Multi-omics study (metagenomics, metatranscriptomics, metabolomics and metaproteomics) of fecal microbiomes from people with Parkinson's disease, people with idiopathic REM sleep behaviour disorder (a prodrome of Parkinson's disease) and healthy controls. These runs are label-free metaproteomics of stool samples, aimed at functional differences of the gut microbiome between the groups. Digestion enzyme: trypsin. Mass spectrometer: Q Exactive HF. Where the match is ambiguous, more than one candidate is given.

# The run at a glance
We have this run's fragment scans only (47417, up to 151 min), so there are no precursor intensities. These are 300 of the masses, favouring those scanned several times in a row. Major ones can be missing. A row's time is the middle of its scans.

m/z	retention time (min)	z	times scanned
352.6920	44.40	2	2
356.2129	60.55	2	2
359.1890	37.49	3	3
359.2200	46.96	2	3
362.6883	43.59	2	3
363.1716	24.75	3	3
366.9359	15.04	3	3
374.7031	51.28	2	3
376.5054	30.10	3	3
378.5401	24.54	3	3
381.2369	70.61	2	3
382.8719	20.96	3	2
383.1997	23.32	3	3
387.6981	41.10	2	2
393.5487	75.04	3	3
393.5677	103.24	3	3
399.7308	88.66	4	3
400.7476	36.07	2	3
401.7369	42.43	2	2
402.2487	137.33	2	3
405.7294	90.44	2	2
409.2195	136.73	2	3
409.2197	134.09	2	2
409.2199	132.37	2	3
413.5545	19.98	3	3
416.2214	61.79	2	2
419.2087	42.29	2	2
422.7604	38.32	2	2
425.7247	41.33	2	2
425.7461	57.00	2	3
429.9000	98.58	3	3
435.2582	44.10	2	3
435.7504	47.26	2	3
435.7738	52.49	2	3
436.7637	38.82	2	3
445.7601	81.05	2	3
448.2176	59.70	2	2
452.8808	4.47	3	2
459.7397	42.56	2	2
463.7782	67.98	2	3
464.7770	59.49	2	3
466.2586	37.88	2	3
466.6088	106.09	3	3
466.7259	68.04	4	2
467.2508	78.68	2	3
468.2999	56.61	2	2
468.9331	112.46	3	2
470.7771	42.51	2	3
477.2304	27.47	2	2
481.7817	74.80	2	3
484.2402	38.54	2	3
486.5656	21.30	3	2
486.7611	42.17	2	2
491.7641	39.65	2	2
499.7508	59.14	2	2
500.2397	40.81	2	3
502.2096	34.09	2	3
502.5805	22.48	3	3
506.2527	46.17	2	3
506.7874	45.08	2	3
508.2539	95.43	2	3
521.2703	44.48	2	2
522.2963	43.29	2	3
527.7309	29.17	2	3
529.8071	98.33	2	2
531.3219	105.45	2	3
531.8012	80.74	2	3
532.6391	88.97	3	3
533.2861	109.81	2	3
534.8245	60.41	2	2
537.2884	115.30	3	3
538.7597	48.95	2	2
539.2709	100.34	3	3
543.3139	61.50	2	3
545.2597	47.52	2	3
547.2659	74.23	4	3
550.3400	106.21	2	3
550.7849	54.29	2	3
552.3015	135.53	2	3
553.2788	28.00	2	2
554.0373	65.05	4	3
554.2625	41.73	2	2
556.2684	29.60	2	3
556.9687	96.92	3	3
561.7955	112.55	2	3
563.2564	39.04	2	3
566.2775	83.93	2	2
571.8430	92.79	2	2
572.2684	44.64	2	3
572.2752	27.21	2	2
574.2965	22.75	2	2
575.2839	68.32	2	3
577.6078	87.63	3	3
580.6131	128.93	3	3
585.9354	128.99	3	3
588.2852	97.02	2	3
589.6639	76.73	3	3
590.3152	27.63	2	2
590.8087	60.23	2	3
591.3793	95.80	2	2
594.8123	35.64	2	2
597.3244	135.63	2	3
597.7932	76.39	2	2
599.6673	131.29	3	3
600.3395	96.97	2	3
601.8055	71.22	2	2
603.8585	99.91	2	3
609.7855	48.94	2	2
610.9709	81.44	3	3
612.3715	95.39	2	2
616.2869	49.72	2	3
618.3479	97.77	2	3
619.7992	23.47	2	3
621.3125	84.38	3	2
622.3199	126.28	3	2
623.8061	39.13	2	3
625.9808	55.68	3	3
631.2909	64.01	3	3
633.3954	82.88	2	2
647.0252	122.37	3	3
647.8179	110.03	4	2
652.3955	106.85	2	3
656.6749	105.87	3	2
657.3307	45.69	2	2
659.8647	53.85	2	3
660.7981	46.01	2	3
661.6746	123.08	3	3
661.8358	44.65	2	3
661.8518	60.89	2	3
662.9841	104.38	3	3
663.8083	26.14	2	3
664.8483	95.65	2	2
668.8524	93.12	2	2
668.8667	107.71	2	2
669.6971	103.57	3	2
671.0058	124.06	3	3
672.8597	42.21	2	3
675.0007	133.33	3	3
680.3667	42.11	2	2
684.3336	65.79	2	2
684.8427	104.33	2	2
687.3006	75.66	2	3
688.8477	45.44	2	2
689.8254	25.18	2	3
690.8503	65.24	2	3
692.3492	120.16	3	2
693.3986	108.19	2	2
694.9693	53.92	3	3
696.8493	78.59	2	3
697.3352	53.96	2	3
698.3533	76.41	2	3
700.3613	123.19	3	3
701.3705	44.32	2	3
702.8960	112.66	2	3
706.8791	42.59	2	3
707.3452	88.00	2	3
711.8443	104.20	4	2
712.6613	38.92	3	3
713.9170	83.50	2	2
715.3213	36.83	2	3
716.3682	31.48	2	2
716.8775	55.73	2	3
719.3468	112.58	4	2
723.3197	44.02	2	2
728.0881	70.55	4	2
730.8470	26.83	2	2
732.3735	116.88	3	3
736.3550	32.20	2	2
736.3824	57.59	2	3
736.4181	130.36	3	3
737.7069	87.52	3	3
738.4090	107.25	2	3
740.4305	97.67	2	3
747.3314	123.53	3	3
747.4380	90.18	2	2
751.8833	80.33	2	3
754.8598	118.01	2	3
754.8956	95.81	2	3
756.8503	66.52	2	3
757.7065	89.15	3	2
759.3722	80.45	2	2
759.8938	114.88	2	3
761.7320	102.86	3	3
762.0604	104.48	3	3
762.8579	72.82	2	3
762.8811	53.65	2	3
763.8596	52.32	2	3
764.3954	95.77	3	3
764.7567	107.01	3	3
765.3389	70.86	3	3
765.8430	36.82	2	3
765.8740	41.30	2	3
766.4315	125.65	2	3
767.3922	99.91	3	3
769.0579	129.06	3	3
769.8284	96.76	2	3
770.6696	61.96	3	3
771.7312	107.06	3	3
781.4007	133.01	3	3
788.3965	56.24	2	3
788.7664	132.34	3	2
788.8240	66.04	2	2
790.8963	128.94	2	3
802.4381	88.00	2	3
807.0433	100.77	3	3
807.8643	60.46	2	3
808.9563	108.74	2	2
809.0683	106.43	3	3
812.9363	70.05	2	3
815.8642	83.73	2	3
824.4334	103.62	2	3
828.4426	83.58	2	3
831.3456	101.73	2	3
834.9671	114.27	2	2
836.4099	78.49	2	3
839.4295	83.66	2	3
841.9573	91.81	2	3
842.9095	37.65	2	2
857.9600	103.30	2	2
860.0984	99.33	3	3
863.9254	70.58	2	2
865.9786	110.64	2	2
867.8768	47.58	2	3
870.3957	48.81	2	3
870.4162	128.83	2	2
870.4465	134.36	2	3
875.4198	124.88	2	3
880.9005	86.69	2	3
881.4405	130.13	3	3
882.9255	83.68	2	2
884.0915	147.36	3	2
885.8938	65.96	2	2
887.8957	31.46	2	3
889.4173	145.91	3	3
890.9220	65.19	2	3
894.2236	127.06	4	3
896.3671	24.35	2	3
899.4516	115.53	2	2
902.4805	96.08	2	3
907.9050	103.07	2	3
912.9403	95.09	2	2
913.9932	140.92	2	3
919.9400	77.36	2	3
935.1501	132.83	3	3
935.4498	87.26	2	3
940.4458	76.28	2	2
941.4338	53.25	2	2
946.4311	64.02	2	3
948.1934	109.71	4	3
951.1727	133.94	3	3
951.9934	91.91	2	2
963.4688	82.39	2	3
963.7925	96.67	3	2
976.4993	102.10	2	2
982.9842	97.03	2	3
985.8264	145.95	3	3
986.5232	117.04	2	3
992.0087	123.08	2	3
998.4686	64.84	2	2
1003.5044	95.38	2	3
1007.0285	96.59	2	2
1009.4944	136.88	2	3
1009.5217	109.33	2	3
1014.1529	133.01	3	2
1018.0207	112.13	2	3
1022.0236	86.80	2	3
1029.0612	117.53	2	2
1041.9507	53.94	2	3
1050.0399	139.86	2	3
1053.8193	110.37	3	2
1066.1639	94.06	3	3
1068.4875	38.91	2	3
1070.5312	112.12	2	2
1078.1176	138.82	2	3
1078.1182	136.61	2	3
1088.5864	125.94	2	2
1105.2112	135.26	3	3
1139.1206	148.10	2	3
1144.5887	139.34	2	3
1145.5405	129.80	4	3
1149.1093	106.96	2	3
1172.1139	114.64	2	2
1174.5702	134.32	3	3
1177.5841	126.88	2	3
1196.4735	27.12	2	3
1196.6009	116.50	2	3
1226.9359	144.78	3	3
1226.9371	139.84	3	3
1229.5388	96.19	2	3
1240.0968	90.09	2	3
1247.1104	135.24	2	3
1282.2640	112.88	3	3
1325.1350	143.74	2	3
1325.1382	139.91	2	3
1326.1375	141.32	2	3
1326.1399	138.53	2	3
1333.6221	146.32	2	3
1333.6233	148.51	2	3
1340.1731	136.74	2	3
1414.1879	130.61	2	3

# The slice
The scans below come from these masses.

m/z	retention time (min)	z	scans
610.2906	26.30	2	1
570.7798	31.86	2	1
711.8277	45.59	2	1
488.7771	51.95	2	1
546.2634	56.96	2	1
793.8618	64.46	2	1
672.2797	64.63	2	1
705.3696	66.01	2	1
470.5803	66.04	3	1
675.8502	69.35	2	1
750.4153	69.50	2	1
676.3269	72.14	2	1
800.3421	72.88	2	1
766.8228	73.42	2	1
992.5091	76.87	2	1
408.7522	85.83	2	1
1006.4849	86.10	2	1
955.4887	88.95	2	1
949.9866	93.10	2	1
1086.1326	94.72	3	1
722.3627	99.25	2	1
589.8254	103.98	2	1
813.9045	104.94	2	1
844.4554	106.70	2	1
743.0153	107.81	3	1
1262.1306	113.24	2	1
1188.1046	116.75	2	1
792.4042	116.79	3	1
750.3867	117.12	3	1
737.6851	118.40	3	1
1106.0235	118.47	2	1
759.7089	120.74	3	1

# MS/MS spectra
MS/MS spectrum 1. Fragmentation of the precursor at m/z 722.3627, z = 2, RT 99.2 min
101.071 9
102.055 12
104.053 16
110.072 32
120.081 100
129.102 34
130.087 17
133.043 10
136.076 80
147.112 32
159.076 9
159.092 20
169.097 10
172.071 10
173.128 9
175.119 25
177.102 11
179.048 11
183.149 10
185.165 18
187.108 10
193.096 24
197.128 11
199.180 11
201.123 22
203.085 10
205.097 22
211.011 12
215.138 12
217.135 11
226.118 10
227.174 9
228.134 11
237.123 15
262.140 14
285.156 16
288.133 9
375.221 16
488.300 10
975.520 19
Peptide call: FGTYGDAMLILDK (0.99)
Fragment ions: 104.053 is imm(M) | 120.081 is imm(F) | 129.102 is y1-H2O | 130.087 is y1-NH3 | 136.076 is imm(Y) | 147.112 is y1 | 159.076 is int. GT | 177.102 is a2 | 199.180 is int. LI-CO | 203.085 is int. AM | 205.097 is b2 | 227.174 is int. LI | 262.140 is y2 | 288.133 is b3-H2O | 375.221 is y3 | 488.300 is y4 | 975.520 is y9

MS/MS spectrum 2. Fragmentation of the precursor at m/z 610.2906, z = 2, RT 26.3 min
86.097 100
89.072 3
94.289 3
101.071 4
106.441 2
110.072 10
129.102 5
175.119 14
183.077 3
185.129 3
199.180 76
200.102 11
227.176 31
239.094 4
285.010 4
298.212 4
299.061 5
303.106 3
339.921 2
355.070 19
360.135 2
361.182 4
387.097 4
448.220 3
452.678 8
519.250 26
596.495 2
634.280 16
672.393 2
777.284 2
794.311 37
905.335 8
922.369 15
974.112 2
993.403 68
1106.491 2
Peptide call: IIAQC[+57.0215]DASGER (0.99)
Fragment ions: 86.097 is imm(L/I) | 101.071 is imm(Q) | 175.119 is y1 | 185.129 is int. IA | 199.180 is a2 | 200.102 is int. AQ | 227.176 is b2 | 298.212 is b3 | 360.135 is int. AQC[+57.0215] | 361.182 is y3 | 448.220 is y4 | 452.678 is y8-H2O^2+ | 519.250 is y5 | 634.280 is y6 | 777.284 is y7-NH3 | 794.311 is y7 | 905.335 is y8-NH3 | 922.369 is y8 | 993.403 is y9 | 1106.491 is y10

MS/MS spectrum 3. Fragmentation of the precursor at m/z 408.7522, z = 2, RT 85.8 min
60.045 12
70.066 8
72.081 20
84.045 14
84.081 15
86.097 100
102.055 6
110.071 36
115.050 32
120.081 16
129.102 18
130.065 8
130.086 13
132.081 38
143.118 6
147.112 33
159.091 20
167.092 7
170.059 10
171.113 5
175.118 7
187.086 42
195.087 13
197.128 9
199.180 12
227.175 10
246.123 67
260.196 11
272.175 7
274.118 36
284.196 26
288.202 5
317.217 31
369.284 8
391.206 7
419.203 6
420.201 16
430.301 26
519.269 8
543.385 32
Peptide call: SWILGLK (0.90)
Fragment ions: 60.045 is a1 | 84.081 is imm(K-NH3) | 86.097 is imm(L/I) | 129.102 is y1-H2O | 130.086 is y1-NH3 | 143.118 is int. LG-CO | 147.112 is y1 | 159.091 is imm(W) | 171.113 is int. LG | 199.180 is int. IL-CO | 227.175 is int. IL | 246.123 is a2 | 260.196 is y2 | 274.118 is b2 | 284.196 is int. ILG | 317.217 is y3 | 430.301 is y4 | 543.385 is y5

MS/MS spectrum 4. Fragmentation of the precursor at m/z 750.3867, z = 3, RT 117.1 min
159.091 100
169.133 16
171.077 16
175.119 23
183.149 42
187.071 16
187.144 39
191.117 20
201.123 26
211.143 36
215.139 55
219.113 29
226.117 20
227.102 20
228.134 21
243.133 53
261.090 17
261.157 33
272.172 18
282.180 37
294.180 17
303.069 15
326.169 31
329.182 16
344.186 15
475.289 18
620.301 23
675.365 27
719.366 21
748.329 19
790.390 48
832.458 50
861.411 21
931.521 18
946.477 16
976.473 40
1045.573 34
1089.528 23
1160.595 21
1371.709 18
Peptide call: YGNTSAATIPLALWDAESQLK (0.90)
Fragment ions: 159.091 is imm(W) | 282.180 is int. PLA | 329.182 is y6-H2O^2+ | 475.289 is y4 | 675.365 is y6 | 748.329 is b8-H2O | 790.390 is y7 | 861.411 is b9-H2O | 976.473 is b10 | 1160.595 is b12

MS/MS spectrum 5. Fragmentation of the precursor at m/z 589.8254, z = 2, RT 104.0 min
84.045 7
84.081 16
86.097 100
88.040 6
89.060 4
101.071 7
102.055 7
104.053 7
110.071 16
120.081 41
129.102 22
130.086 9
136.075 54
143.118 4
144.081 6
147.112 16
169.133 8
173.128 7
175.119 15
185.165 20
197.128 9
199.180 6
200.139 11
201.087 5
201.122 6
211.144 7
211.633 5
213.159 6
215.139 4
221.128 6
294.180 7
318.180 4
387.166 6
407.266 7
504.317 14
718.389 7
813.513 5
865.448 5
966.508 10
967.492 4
Peptide call: DSYPVLPIFK (0.85)
Fragment ions: 84.081 is imm(K-NH3) | 86.097 is imm(L/I) | 88.040 is a1 | 120.081 is imm(F) | 129.102 is y1-H2O | 130.086 is y1-NH3 | 136.075 is imm(Y) | 147.112 is y1 | 169.133 is int. PV-CO | 185.165 is int. VL-CO | 197.128 is int. PV | 211.144 is int. LP | 213.159 is int. VL | 294.180 is y2 | 407.266 is y3 | 504.317 is y4

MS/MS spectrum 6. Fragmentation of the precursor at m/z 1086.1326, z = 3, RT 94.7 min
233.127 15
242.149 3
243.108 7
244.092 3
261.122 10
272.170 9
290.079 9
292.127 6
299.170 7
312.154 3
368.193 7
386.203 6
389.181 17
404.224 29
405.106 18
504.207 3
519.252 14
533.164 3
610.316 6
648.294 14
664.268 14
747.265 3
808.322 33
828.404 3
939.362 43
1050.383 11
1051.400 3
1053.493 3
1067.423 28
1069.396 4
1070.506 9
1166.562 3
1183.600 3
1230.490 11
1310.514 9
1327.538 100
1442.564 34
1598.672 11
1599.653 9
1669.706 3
Peptide call: GIKSLEEANQIC[+57.0215]EDAGVDPYQMC[+57.0215]EDTQR (0.90)
Fragment ions: 233.127 is int. PY-CO | 242.149 is int. QI | 243.108 is int. NQ | 244.092 is int. DAG | 261.122 is int. PY | 290.079 is int. C[+57.0215]E | 292.127 is int. YQ | 312.154 is int. VDP | 389.181 is int. PYQ | 404.224 is y3 | 405.106 is int. C[+57.0215]ED | 504.207 is int. DPYQ | 519.252 is y4 | 648.294 is y5 | 664.268 is y10^2+ | 808.322 is y6 | 939.362 is y7 | 1050.383 is y8-NH3 | 1067.423 is y8 | 1230.490 is y9 | 1310.514 is y10-NH3 | 1327.538 is y10 | 1442.564 is y11 | 1598.672 is y13 | 1669.706 is y14

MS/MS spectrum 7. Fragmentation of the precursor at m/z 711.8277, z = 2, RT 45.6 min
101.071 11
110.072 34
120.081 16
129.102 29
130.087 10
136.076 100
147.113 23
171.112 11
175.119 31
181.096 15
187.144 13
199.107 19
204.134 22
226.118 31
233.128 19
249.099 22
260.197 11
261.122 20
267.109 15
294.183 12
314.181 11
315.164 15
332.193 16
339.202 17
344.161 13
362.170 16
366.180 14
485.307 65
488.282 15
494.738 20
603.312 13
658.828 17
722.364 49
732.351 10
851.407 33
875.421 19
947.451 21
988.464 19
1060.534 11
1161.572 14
Peptide call: AAYEHEGPVYMR (0.90)
Fragment ions: 110.072 is imm(H) | 136.076 is imm(Y) | 175.119 is y1 | 494.738 is y8^2+ | 722.364 is y6 | 851.407 is y7 | 988.464 is y8

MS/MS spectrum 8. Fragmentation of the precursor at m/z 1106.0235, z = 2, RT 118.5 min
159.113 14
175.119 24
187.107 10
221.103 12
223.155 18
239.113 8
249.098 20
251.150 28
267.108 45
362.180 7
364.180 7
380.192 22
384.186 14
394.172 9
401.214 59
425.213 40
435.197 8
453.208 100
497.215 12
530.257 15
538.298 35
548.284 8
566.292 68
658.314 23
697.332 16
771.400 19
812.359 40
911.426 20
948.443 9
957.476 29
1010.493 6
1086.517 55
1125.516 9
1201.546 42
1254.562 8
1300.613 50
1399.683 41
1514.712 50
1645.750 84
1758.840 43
Peptide call: SVEHLMDVVDEWIQEPER (0.99)
Fragment ions: 159.113 is a2 | 175.119 is y1 | 187.107 is b2 | 223.155 is int. HL-CO | 239.113 is int. EH-CO | 249.098 is int. EH-H2O | 251.150 is int. HL | 267.108 is int. EH | 362.180 is int. EHL-H2O | 380.192 is int. EHL | 384.186 is y3-NH3 | 401.214 is y3 | 425.213 is a4 | 435.197 is b4-H2O | 453.208 is b4 | 497.215 is int. HLMD | 530.257 is y4 | 538.298 is a5 | 548.284 is b5-H2O | 566.292 is b5 | 658.314 is y5 | 697.332 is b6 | 771.400 is y6 | 812.359 is b7 | 911.426 is b8 | 948.443 is y15^2+ | 957.476 is y7 | 1010.493 is b9 | 1086.517 is y8 | 1125.516 is b10 | 1201.546 is y9 | 1254.562 is b11 | 1300.613 is y10 | 1399.683 is y11 | 1514.712 is y12 | 1645.750 is y13 | 1758.840 is y14

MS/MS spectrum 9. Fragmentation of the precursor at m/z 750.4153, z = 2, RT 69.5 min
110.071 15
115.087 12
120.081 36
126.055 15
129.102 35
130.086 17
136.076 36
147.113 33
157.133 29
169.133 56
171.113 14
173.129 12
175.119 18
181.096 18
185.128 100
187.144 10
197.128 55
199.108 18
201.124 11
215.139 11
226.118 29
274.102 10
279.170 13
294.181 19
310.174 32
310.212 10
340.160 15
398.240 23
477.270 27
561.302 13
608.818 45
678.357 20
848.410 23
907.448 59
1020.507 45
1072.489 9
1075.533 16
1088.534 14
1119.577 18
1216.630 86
Peptide call: LAVPVINDRPDYK (0.99)
Fragment ions: 129.102 is y1-H2O | 130.086 is y1-NH3 | 136.076 is imm(Y) | 147.113 is y1 | 157.133 is a2 | 169.133 is int. VP-CO | 171.113 is int. AV | 185.128 is b2 | 197.128 is int. VP | 310.174 is y2 | 310.212 is int. PVI | 608.818 is y10^2+ | 678.357 is y5 | 1020.507 is y8 | 1119.577 is y9 | 1216.630 is y10

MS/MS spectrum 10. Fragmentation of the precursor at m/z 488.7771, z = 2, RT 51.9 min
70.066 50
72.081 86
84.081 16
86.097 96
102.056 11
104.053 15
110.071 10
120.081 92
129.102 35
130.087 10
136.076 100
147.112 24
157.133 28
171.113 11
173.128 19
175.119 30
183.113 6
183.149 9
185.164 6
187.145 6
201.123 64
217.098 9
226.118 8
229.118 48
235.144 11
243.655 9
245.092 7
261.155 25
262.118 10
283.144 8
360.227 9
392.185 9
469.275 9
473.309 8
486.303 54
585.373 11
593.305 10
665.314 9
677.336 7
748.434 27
Peptide call: VEYVPITR (0.95)
Fragment ions: 70.066 is imm(P) | 72.081 is imm(V) | 86.097 is imm(L/I) | 102.056 is imm(E) | 136.076 is imm(Y) | 175.119 is y1 | 201.123 is a2 | 229.118 is b2 | 235.144 is y4-NH3^2+ | 243.655 is y4^2+ | 392.185 is b3 | 469.275 is y4-NH3 | 486.303 is y4 | 585.373 is y5 | 748.434 is y6

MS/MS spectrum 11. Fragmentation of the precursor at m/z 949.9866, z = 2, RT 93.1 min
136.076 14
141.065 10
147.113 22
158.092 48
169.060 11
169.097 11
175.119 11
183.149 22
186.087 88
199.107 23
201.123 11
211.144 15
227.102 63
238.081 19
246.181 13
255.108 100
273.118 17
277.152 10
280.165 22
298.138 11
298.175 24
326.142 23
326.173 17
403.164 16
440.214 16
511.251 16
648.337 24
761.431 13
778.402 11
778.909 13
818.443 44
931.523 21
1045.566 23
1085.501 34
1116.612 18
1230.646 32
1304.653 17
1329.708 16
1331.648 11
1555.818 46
Peptide call: NASAPEVNANLGLC[+57.0215]ELVK (0.99)
Fragment ions: 147.113 is y1 | 158.092 is a2 | 169.060 is b2-NH3 | 169.097 is int. AP | 186.087 is b2 | 199.107 is int. PE-CO | 227.102 is int. PE | 246.181 is y2 | 255.108 is b3-H2O | 273.118 is b3 | 298.138 is int. APE | 326.142 is b4-H2O | 326.173 is int. PEV | 403.164 is int. LC[+57.0215]E | 440.214 is int. PEVN | 511.251 is int. PEVNA | 648.337 is y5 | 778.402 is y14^2+ | 778.909 is y14^2+ isotope | 818.443 is y7 | 931.523 is y8 | 1045.566 is y9 | 1116.612 is y10 | 1230.646 is y11 | 1329.708 is y12 | 1555.818 is y14

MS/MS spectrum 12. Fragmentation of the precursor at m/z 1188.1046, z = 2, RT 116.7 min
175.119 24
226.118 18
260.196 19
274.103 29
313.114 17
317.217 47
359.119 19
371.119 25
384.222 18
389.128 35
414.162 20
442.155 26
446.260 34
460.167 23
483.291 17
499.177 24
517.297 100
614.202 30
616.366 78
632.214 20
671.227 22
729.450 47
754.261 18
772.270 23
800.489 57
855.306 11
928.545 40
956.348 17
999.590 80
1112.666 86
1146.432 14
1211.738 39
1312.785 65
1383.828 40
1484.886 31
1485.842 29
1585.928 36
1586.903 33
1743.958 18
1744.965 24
Peptide call: TGDDAGDGTTTATVLAQS[+27.9949]IVGVGLK (0.80)
Fragment ions: 260.196 is y2 | 274.103 is b3 | 317.217 is y3 | 359.119 is int. GDDA | 371.119 is b4-H2O | 389.128 is b4 | 442.155 is b5-H2O | 460.167 is b5 | 499.177 is b6-H2O | 614.202 is b7-H2O | 632.214 is b7 | 671.227 is b8-H2O | 772.270 is b9-H2O | 800.489 is y8 | 928.545 is y9 | 999.590 is y10 | 1112.666 is y11 | 1211.738 is y12 | 1312.785 is y13 | 1383.828 is y14 | 1484.886 is y15 | 1585.928 is y16

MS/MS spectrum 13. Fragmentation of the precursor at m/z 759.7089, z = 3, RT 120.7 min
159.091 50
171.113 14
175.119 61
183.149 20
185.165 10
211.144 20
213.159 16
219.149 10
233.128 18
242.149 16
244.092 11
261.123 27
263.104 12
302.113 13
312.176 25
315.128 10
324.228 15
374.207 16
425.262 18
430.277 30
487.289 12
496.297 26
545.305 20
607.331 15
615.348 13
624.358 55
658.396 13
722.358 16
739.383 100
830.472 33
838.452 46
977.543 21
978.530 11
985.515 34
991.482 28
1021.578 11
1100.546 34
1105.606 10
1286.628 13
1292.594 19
Peptide call: YPILQGGFDWDFVDQALHR (0.99)
Fragment ions: 159.091 is imm(W) | 175.119 is y1 | 183.149 is int. PI-CO | 211.144 is int. PI | 233.128 is a2 | 242.149 is int. LQ | 244.092 is int. DQ | 261.123 is b2 | 263.104 is int. FD | 302.113 is int. DW | 312.176 is y2 | 315.128 is int. DQA | 324.228 is int. PIL | 374.207 is b3 | 425.262 is y3 | 487.289 is b4 | 496.297 is y4 | 607.331 is y5-NH3 | 615.348 is b5 | 624.358 is y5 | 722.358 is y6-NH3 | 739.383 is y6 | 838.452 is y7 | 985.515 is y8 | 991.482 is b9 | 1100.546 is y9 | 1286.628 is y10 | 1292.594 is b11

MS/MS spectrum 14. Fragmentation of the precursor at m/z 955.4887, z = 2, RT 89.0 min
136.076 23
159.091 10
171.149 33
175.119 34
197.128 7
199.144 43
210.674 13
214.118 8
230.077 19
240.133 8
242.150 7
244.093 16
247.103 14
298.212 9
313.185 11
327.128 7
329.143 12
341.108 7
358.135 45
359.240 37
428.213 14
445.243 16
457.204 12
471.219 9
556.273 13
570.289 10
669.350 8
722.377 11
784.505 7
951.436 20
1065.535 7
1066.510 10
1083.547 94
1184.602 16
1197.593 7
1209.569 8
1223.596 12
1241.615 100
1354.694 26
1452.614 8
Peptide call: VVNDQIGTPTYTFDLAR (0.99)
Fragment ions: 136.076 is imm(Y) | 171.149 is a2 | 175.119 is y1 | 199.144 is b2 | 214.118 is int. VN | 230.077 is int. ND | 242.150 is int. QI | 244.093 is int. DQ | 313.185 is b3 | 329.143 is int. VND | 358.135 is int. NDQ | 359.240 is y3 | 428.213 is b4 | 457.204 is int. VNDQ | 471.219 is int. NDQI | 556.273 is b5 | 669.350 is b6 | 722.377 is y6 | 1065.535 is y9-H2O | 1066.510 is y9-NH3 | 1083.547 is y9 | 1184.602 is y10 | 1223.596 is y11-H2O | 1241.615 is y11 | 1354.694 is y12

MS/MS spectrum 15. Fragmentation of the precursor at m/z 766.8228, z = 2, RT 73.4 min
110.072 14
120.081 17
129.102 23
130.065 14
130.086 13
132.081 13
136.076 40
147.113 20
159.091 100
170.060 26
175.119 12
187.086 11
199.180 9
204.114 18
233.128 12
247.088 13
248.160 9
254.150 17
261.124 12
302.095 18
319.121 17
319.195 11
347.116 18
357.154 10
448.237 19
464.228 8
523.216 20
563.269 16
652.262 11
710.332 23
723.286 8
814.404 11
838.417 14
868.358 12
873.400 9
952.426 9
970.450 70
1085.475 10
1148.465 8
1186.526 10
Peptide call: WC[+57.0215]TDPYFDEATK (0.99)
Fragment ions: 120.081 is imm(F) | 129.102 is y1-H2O | 130.086 is y1-NH3 | 136.076 is imm(Y) | 147.113 is y1 | 159.091 is imm(W) | 233.128 is int. PY-CO | 248.160 is y2 | 261.124 is int. PY | 319.121 is a2 | 319.195 is y3 | 347.116 is b2 | 448.237 is y4 | 523.216 is int. DPYF | 563.269 is y5 | 652.262 is int. PYFDE | 710.332 is y6 | 873.400 is y7 | 952.426 is y8-H2O | 970.450 is y8 | 1085.475 is y9 | 1186.526 is y10

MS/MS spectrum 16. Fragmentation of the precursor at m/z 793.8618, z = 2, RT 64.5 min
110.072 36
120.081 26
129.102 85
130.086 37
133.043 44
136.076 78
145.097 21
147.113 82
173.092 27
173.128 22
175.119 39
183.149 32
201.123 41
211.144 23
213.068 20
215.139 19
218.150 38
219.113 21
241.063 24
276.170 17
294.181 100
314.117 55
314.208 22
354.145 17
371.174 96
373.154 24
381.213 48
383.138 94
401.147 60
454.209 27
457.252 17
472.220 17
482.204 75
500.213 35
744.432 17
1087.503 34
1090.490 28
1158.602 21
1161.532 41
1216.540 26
Peptide call: C[+57.0215]PLESDYNNLYAK (0.90)
Fragment ions: 129.102 is y1-H2O | 130.086 is y1-NH3 | 133.043 is a1 | 136.076 is imm(Y) | 147.113 is y1 | 201.123 is y2-NH3 | 218.150 is y2 | 371.174 is b3 | 381.213 is y3 | 472.220 is a4 | 482.204 is b4-H2O | 500.213 is b4 | 1087.503 is y9 | 1216.540 is y10

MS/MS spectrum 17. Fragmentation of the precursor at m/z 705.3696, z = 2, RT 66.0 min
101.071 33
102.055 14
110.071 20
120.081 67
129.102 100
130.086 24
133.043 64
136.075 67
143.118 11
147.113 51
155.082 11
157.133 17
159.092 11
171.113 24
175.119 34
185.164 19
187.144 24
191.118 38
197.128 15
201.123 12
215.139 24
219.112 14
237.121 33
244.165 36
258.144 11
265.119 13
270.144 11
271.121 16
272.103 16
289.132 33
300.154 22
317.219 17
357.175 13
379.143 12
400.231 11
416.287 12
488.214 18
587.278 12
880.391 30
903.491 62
Peptide call: AFC[+57.0215]KPFNEVGIK (0.99)
Fragment ions: 102.055 is imm(E) | 120.081 is imm(F) | 129.102 is y1-H2O | 130.086 is y1-NH3 | 133.043 is imm(C(cam)) | 147.113 is y1 | 191.118 is a2 | 219.112 is b2 | 317.219 is y3 | 379.143 is b3 | 416.287 is y4 | 488.214 is int. PFNE | 587.278 is int. PFNEV | 903.491 is y8

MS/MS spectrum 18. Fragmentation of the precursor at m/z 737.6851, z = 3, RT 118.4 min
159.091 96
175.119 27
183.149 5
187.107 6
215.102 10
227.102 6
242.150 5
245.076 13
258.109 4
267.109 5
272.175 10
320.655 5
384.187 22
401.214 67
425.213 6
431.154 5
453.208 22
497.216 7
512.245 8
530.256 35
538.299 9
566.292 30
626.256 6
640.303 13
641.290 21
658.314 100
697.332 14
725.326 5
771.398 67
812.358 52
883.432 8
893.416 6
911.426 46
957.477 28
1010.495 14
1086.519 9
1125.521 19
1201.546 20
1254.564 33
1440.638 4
The same neutral mass as scan 8, at another charge and at about the same time. Recurring here: that scan's y1, y3, y4, y5, y6, y7, y8 and y9.
Peptide call: SVEHLMDVVDEWIQEPER (0.99)
Fragment ions: 159.091 is imm(W) | 175.119 is y1 | 187.107 is b2 | 215.102 is int. DV | 227.102 is int. EP | 242.150 is int. IQ | 245.076 is int. DE | 258.109 is int. QE | 267.109 is int. EH | 320.655 is y5-H2O^2+ | 384.187 is y3-NH3 | 401.214 is y3 | 425.213 is a4 | 431.154 is int. DEW | 453.208 is b4 | 497.216 is int. HLMD | 512.245 is y4-H2O | 530.256 is y4 | 538.299 is a5 | 566.292 is b5 | 640.303 is y5-H2O | 641.290 is y5-NH3 | 658.314 is y5 | 697.332 is b6 | 771.398 is y6 | 812.358 is b7 | 883.432 is a8 | 893.416 is b8-H2O | 911.426 is b8 | 957.477 is y7 | 1010.495 is b9 | 1086.519 is y8 | 1125.521 is b10 | 1201.546 is y9 | 1254.564 is b11 | 1440.638 is b12

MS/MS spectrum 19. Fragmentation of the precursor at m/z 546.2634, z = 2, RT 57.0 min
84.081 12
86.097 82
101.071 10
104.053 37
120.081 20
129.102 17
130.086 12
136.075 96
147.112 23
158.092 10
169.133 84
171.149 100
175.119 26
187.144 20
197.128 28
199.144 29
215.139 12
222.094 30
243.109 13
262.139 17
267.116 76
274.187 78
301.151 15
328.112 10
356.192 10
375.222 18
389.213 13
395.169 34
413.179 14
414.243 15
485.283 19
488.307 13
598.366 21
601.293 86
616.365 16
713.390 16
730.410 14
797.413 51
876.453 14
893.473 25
Peptide call: MYPVPDDVR (0.99)
Fragment ions: 104.053 is imm(M) | 136.075 is imm(Y) | 158.092 is y1-NH3 | 175.119 is y1 | 267.116 is a2 | 274.187 is y2 | 301.151 is y5^2+ | 328.112 is int. PDD | 389.213 is y3 | 601.293 is y5 | 797.413 is y7
Likely also present: VVYNGALLDK, charge 2, m/z 546.31; its peaks: 147.112 is y1 | 199.144 is b2 | 262.139 is y2 | 375.222 is y3 | 488.307 is y4 | 616.365 is y6 | 730.410 is y7 | 893.473 is y8

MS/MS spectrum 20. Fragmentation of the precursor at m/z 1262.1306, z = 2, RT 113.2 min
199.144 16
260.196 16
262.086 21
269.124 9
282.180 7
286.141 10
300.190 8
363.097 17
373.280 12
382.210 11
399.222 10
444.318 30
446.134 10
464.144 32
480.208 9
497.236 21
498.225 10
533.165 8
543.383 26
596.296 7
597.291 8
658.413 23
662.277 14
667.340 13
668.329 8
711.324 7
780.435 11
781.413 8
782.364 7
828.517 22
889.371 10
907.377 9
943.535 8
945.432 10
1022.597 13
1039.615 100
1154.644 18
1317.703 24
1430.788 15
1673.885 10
Peptide call: VVTC[+57.0215]SDSTGWIYDPNGIDVALLK (0.99)
Fragment ions: 199.144 is b2 | 260.196 is y2 | 262.086 is int. TC[+57.0215] | 269.124 is int. PNG | 282.180 is b3-H2O | 286.141 is int. GID | 300.190 is b3 | 363.097 is int. C[+57.0215]SD | 373.280 is y3 | 382.210 is int. PNGI | 399.222 is int. IDVA | 444.318 is y4 | 464.144 is int. TC[+57.0215]SD | 497.236 is int. PNGID | 543.383 is y5 | 658.413 is y6 | 662.277 is b6 | 828.517 is y8 | 889.371 is b9-H2O | 907.377 is b9 | 1022.597 is y10-NH3 | 1039.615 is y10 | 1154.644 is y11 | 1317.703 is y12 | 1430.788 is y13 | 1673.885 is y15

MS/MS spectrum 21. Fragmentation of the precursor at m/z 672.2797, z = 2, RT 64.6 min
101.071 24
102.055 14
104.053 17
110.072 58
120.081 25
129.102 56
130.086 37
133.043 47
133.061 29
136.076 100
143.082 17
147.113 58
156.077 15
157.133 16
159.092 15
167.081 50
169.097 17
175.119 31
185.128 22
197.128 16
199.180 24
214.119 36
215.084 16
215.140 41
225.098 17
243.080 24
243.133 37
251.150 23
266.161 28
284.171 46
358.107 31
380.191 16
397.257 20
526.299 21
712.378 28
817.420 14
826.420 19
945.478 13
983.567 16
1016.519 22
Peptide call: [-17.0265]-QMDC[+57.0215]NWELHK (0.99)
Fragment ions: 101.071 is imm(Q) | 102.055 is imm(E) | 104.053 is imm(M) | 110.072 is imm(H) | 129.102 is y1-H2O | 130.086 is y1-NH3 | 133.043 is imm(C(cam)) | 147.113 is y1 | 159.092 is imm(W) | 215.084 is a2 | 243.080 is b2 | 266.161 is y2-H2O | 284.171 is y2 | 358.107 is b3 | 380.191 is int. ELH | 397.257 is y3 | 526.299 is y4 | 712.378 is y5 | 826.420 is y6

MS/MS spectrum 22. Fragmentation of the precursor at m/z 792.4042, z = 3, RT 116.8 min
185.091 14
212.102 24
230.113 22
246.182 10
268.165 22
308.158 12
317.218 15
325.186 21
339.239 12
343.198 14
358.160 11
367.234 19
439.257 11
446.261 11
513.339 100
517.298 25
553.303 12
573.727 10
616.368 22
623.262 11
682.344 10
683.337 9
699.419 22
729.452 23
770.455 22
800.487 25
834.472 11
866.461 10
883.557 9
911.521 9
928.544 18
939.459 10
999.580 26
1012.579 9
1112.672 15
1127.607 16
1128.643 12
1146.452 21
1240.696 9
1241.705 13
Peptide call: TGDDAGDGTTTATVLAQS[+27.9949]IVGVGLK (0.35)
Fragment ions: 317.218 is y3 | 800.487 is y8 | 911.521 is y9-NH3 | 928.544 is y9 | 999.580 is y10 | 1112.672 is y11 | 1146.452 is b13-H2O

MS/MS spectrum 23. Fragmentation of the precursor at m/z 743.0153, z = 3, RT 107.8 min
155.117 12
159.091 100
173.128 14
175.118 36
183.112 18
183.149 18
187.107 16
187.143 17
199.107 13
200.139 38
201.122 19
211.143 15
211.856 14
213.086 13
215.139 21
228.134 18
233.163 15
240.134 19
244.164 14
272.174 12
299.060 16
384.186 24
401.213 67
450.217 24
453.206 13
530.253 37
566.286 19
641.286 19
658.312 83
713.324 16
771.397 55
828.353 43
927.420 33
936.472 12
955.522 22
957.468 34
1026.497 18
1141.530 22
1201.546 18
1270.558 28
Relative to scan 18, this peptide measures about 15.99 Da heavier. Shared peaks include that scan's b5, y1, y3, y4, y5, y6, y7 and y9. Moved by the same mass: scan 18's b6 to 713.324, b7 to 828.353, b8 to 927.420, b9 to 1026.497, b11 to 1270.558.
Peptide call: SVEHLM[+15.9949]DVVDEWIQEPER (0.99)
Fragment ions: 159.091 is imm(W) | 175.118 is y1 | 187.107 is b2 | 384.186 is y3-NH3 | 401.213 is y3 | 453.206 is b4 | 530.253 is y4 | 566.286 is b5 | 641.286 is y5-NH3 | 658.312 is y5 | 713.324 is b6 | 771.397 is y6 | 828.353 is b7 | 927.420 is b8 | 957.468 is y7 | 1026.497 is b9 | 1201.546 is y9 | 1270.558 is b11

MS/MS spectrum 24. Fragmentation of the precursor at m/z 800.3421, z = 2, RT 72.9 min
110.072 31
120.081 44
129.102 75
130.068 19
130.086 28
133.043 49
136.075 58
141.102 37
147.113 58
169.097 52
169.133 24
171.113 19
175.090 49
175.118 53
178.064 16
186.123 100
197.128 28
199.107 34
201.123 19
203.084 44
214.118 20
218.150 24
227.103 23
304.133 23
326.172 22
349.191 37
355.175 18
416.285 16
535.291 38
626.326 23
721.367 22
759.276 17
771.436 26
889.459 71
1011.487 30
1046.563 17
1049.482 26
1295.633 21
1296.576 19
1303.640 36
Peptide call: MATSC[+57.0215]C[+57.0215]PAWSVMAK (0.99)
Fragment ions: 129.102 is y1-H2O | 130.086 is y1-NH3 | 133.043 is imm(C(cam)) | 147.113 is y1 | 175.090 is a2 | 201.123 is y2-NH3 | 203.084 is b2 | 218.150 is y2 | 304.133 is b3 | 349.191 is y3 | 355.175 is int. PAW | 535.291 is y5 | 721.367 is y6 | 889.459 is y8 | 1049.482 is y9

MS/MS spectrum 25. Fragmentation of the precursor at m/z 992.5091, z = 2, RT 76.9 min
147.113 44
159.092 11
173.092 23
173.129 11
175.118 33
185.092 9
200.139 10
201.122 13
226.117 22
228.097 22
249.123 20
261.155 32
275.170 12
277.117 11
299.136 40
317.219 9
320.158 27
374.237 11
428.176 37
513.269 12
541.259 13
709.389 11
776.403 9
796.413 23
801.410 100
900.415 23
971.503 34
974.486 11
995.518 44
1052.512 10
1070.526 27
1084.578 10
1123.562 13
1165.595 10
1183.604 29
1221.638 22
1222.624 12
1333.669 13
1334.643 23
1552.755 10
Peptide call: unknown

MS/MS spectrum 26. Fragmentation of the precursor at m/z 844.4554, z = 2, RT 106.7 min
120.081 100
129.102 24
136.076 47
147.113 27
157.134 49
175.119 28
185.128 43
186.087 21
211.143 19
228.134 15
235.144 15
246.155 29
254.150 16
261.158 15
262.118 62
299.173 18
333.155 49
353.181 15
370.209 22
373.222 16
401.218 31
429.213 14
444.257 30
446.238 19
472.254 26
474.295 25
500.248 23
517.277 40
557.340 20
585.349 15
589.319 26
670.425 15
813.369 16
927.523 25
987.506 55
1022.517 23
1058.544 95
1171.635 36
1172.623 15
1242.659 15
Peptide call: ALFNAIAGNNIDDLVK (0.99)
Fragment ions: 120.081 is imm(F) | 129.102 is y1-H2O | 147.113 is y1 | 157.134 is a2 | 185.128 is b2 | 186.087 is int. NA | 228.134 is int. NI | 261.158 is int. LF | 262.118 is int. FN | 299.173 is int. NAI | 333.155 is int. FNA | 370.209 is int. NAIA | 429.213 is b4-NH3 | 446.238 is b4 | 474.295 is y4 | 500.248 is b5-NH3 | 517.277 is b5 | 589.319 is y5 | 987.506 is y9 | 1058.544 is y10 | 1171.635 is y11 | 1242.659 is y12

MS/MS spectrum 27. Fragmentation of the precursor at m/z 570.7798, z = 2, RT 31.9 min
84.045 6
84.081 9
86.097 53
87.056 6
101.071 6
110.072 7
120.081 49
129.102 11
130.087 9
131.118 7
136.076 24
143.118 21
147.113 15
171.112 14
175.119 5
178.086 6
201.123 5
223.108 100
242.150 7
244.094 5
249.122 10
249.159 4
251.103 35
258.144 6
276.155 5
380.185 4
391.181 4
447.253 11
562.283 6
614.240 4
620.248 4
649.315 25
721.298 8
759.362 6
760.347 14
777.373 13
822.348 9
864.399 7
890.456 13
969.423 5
Peptide call: SYLQSDSNVK (0.99)
Fragment ions: 84.045 is imm(Q-NH3) | 84.081 is imm(K-NH3) | 86.097 is imm(L/I) | 87.056 is imm(N) | 101.071 is imm(Q) | 129.102 is y1-H2O | 130.087 is y1-NH3 | 136.076 is imm(Y) | 147.113 is y1 | 223.108 is a2 | 242.150 is int. LQ | 251.103 is b2 | 380.185 is y7-H2O^2+ | 447.253 is y4 | 562.283 is y5 | 649.315 is y6 | 759.362 is y7-H2O | 760.347 is y7-NH3 | 777.373 is y7 | 890.456 is y8

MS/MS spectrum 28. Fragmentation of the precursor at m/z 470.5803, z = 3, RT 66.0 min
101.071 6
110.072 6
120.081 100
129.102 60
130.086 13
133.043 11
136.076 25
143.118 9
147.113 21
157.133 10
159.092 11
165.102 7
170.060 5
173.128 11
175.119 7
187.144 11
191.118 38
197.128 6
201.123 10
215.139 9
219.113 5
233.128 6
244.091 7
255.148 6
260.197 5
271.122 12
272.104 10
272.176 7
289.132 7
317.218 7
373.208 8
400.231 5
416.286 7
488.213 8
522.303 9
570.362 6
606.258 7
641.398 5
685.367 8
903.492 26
The same neutral mass as scan 17, in a different charge state and at about the same time. Shared peaks include that scan's b2, y1, y3, y4 and y8.
Peptide call: AFC[+57.0215]KPFNEVGIK (0.99)
Fragment ions: 120.081 is imm(F) | 129.102 is y1-H2O | 130.086 is y1-NH3 | 133.043 is imm(C(cam)) | 147.113 is y1 | 191.118 is a2 | 219.113 is b2 | 244.091 is int. NE | 260.197 is y2 | 289.132 is int. C[+57.0215]K | 317.218 is y3 | 416.286 is y4 | 488.213 is int. PFNE | 903.492 is y8

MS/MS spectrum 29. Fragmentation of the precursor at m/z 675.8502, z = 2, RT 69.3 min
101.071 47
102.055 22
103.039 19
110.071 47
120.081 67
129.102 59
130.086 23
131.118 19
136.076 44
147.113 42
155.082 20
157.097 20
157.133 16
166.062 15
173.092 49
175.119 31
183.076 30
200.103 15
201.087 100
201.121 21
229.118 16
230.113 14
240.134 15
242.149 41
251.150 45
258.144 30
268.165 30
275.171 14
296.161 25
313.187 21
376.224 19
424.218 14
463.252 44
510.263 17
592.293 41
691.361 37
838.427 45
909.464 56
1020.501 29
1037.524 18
Peptide call: EAIQAFVESTQK (0.99)
Fragment ions: 101.071 is imm(Q) | 102.055 is a1 | 120.081 is imm(F) | 129.102 is y1-H2O | 130.086 is y1-NH3 | 147.113 is y1 | 173.092 is a2 | 183.076 is b2-H2O | 200.103 is int. QA | 201.087 is b2 | 201.121 is int. VE-CO | 229.118 is int. VE | 230.113 is int. TQ | 242.149 is int. IQ | 258.144 is y2-NH3 | 275.171 is y2 | 296.161 is b3-H2O | 313.187 is int. AIQ | 424.218 is b4-H2O | 463.252 is y4 | 510.263 is y9-H2O^2+ | 592.293 is y5 | 691.361 is y6 | 838.427 is y7 | 909.464 is y8 | 1020.501 is y9-NH3 | 1037.524 is y9

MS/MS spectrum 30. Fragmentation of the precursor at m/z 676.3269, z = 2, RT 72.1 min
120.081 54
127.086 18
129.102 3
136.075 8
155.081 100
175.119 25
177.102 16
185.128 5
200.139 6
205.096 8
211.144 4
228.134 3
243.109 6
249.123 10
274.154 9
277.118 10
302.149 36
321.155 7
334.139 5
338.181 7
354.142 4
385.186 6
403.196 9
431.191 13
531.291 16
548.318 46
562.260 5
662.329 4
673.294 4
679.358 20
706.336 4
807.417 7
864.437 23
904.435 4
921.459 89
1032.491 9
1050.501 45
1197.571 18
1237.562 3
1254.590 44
Peptide call: PGFEGGQMPLYR (0.99)
Fragment ions: 120.081 is imm(F) | 127.086 is a2 | 136.075 is imm(Y) | 155.081 is b2 | 175.119 is y1 | 177.102 is int. GF-CO | 205.096 is int. GF | 211.144 is int. PL | 243.109 is int. GGQ | 249.123 is int. FE-CO | 274.154 is a3 | 277.118 is int. FE | 302.149 is b3 | 321.155 is y2-NH3 | 334.139 is int. GFE | 338.181 is y2 | 403.196 is a4 | 431.191 is b4 | 531.291 is y4-NH3 | 548.318 is y4 | 662.329 is y5-NH3 | 673.294 is b7 | 679.358 is y5 | 807.417 is y6 | 864.437 is y7 | 904.435 is y8-NH3 | 921.459 is y8 | 1032.491 is y9-H2O | 1050.501 is y9 | 1197.571 is y10 | 1237.562 is y11-NH3 | 1254.590 is y11

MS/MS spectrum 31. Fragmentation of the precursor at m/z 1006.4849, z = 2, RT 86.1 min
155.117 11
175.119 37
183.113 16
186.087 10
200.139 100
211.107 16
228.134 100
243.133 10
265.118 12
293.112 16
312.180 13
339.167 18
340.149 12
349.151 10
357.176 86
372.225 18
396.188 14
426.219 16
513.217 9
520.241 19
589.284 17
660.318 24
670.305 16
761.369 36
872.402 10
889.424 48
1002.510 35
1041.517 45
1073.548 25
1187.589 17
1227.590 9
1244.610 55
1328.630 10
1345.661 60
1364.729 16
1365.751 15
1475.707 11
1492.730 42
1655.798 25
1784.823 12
Peptide call: NIT[+27.9949]YFTGNAIQTAYNHR (0.90)
Fragment ions: 175.119 is y1 | 186.087 is int. NA | 200.139 is a2 | 211.107 is b2-NH3 | 228.134 is b2 | 243.133 is int. IT[+27.9949] | 265.118 is int. T[+27.9949]Y-CO | 293.112 is int. T[+27.9949]Y | 312.180 is y2 | 339.167 is b3-H2O | 340.149 is b3-NH3 | 349.151 is int. AYN | 357.176 is b3 | 426.219 is y3 | 520.241 is b4 | 589.284 is y4 | 660.318 is y5 | 761.369 is y6 | 872.402 is y7-NH3 | 889.424 is y7 | 1002.510 is y8 | 1073.548 is y9 | 1187.589 is y10 | 1227.590 is y11-NH3 | 1244.610 is y11 | 1328.630 is y12-NH3 | 1345.661 is y12 | 1475.707 is y13-NH3 | 1492.730 is y13 | 1655.798 is y14 | 1784.823 is y15

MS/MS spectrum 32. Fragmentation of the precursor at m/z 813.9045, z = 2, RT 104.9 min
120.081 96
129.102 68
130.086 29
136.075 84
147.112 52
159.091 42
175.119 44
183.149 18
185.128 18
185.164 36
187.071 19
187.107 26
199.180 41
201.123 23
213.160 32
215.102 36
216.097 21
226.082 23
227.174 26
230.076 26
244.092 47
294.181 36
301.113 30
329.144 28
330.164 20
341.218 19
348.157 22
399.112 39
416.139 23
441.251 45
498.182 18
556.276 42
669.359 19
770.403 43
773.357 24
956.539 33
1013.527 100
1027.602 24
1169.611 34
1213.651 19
Peptide call: VDNEGVGSVTLDFFK (0.99)
Fragment ions: 120.081 is imm(F) | 129.102 is y1-H2O | 130.086 is y1-NH3 | 147.112 is y1 | 187.071 is int. EG | 187.107 is a2 | 201.123 is int. VT | 215.102 is b2 | 216.097 is int. NE-CO | 226.082 is int. NE-H2O | 230.076 is int. DN | 244.092 is int. NE | 294.181 is y2 | 301.113 is int. NEG | 329.144 is b3 | 330.164 is int. TLD | 416.139 is int. DNEG | 441.251 is y3 | 498.182 is b5-NH3 | 556.276 is y4 | 669.359 is y5 | 770.403 is y6 | 1013.527 is y9 | 1169.611 is y11

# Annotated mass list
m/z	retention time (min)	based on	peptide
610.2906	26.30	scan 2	IIAQC[+57.0215]DASGER
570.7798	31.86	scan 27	SYLQSDSNVK
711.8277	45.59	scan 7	AAYEHEGPVYMR
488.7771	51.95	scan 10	VEYVPITR
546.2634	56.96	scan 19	MYPVPDDVR
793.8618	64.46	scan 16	C[+57.0215]PLESDYNNLYAK
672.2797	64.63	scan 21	[-17.0265]-QMDC[+57.0215]NWELHK
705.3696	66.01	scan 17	AFC[+57.0215]KPFNEVGIK
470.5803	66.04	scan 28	AFC[+57.0215]KPFNEVGIK
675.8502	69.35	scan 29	EAIQAFVESTQK
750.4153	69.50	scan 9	LAVPVINDRPDYK
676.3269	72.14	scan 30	PGFEGGQMPLYR
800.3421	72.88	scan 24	MATSC[+57.0215]C[+57.0215]PAWSVMAK
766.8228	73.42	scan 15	WC[+57.0215]TDPYFDEATK
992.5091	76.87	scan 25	unknown
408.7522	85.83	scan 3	SWILGLK
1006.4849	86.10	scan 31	NIT[+27.9949]YFTGNAIQTAYNHR
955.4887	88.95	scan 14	VVNDQIGTPTYTFDLAR
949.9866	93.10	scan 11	NASAPEVNANLGLC[+57.0215]ELVK
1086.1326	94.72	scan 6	GIKSLEEANQIC[+57.0215]EDAGVDPYQMC[+57.0215]EDTQR
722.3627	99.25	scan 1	FGTYGDAMLILDK
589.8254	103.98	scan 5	DSYPVLPIFK
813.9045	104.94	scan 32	VDNEGVGSVTLDFFK
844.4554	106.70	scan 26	ALFNAIAGNNIDDLVK
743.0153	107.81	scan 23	SVEHLM[+15.9949]DVVDEWIQEPER
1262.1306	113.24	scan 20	VVTC[+57.0215]SDSTGWIYDPNGIDVALLK
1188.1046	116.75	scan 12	TGDDAGDGTTTATVLAQS[+27.9949]IVGVGLK (uncertain)
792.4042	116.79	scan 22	TGDDAGDGTTTATVLAQS[+27.9949]IVGVGLK (only a guess)
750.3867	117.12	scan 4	YGNTSAATIPLALWDAESQLK
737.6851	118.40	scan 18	SVEHLMDVVDEWIQEPER
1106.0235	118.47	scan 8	SVEHLMDVVDEWIQEPER
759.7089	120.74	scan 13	YPILQGGFDWDFVDQALHR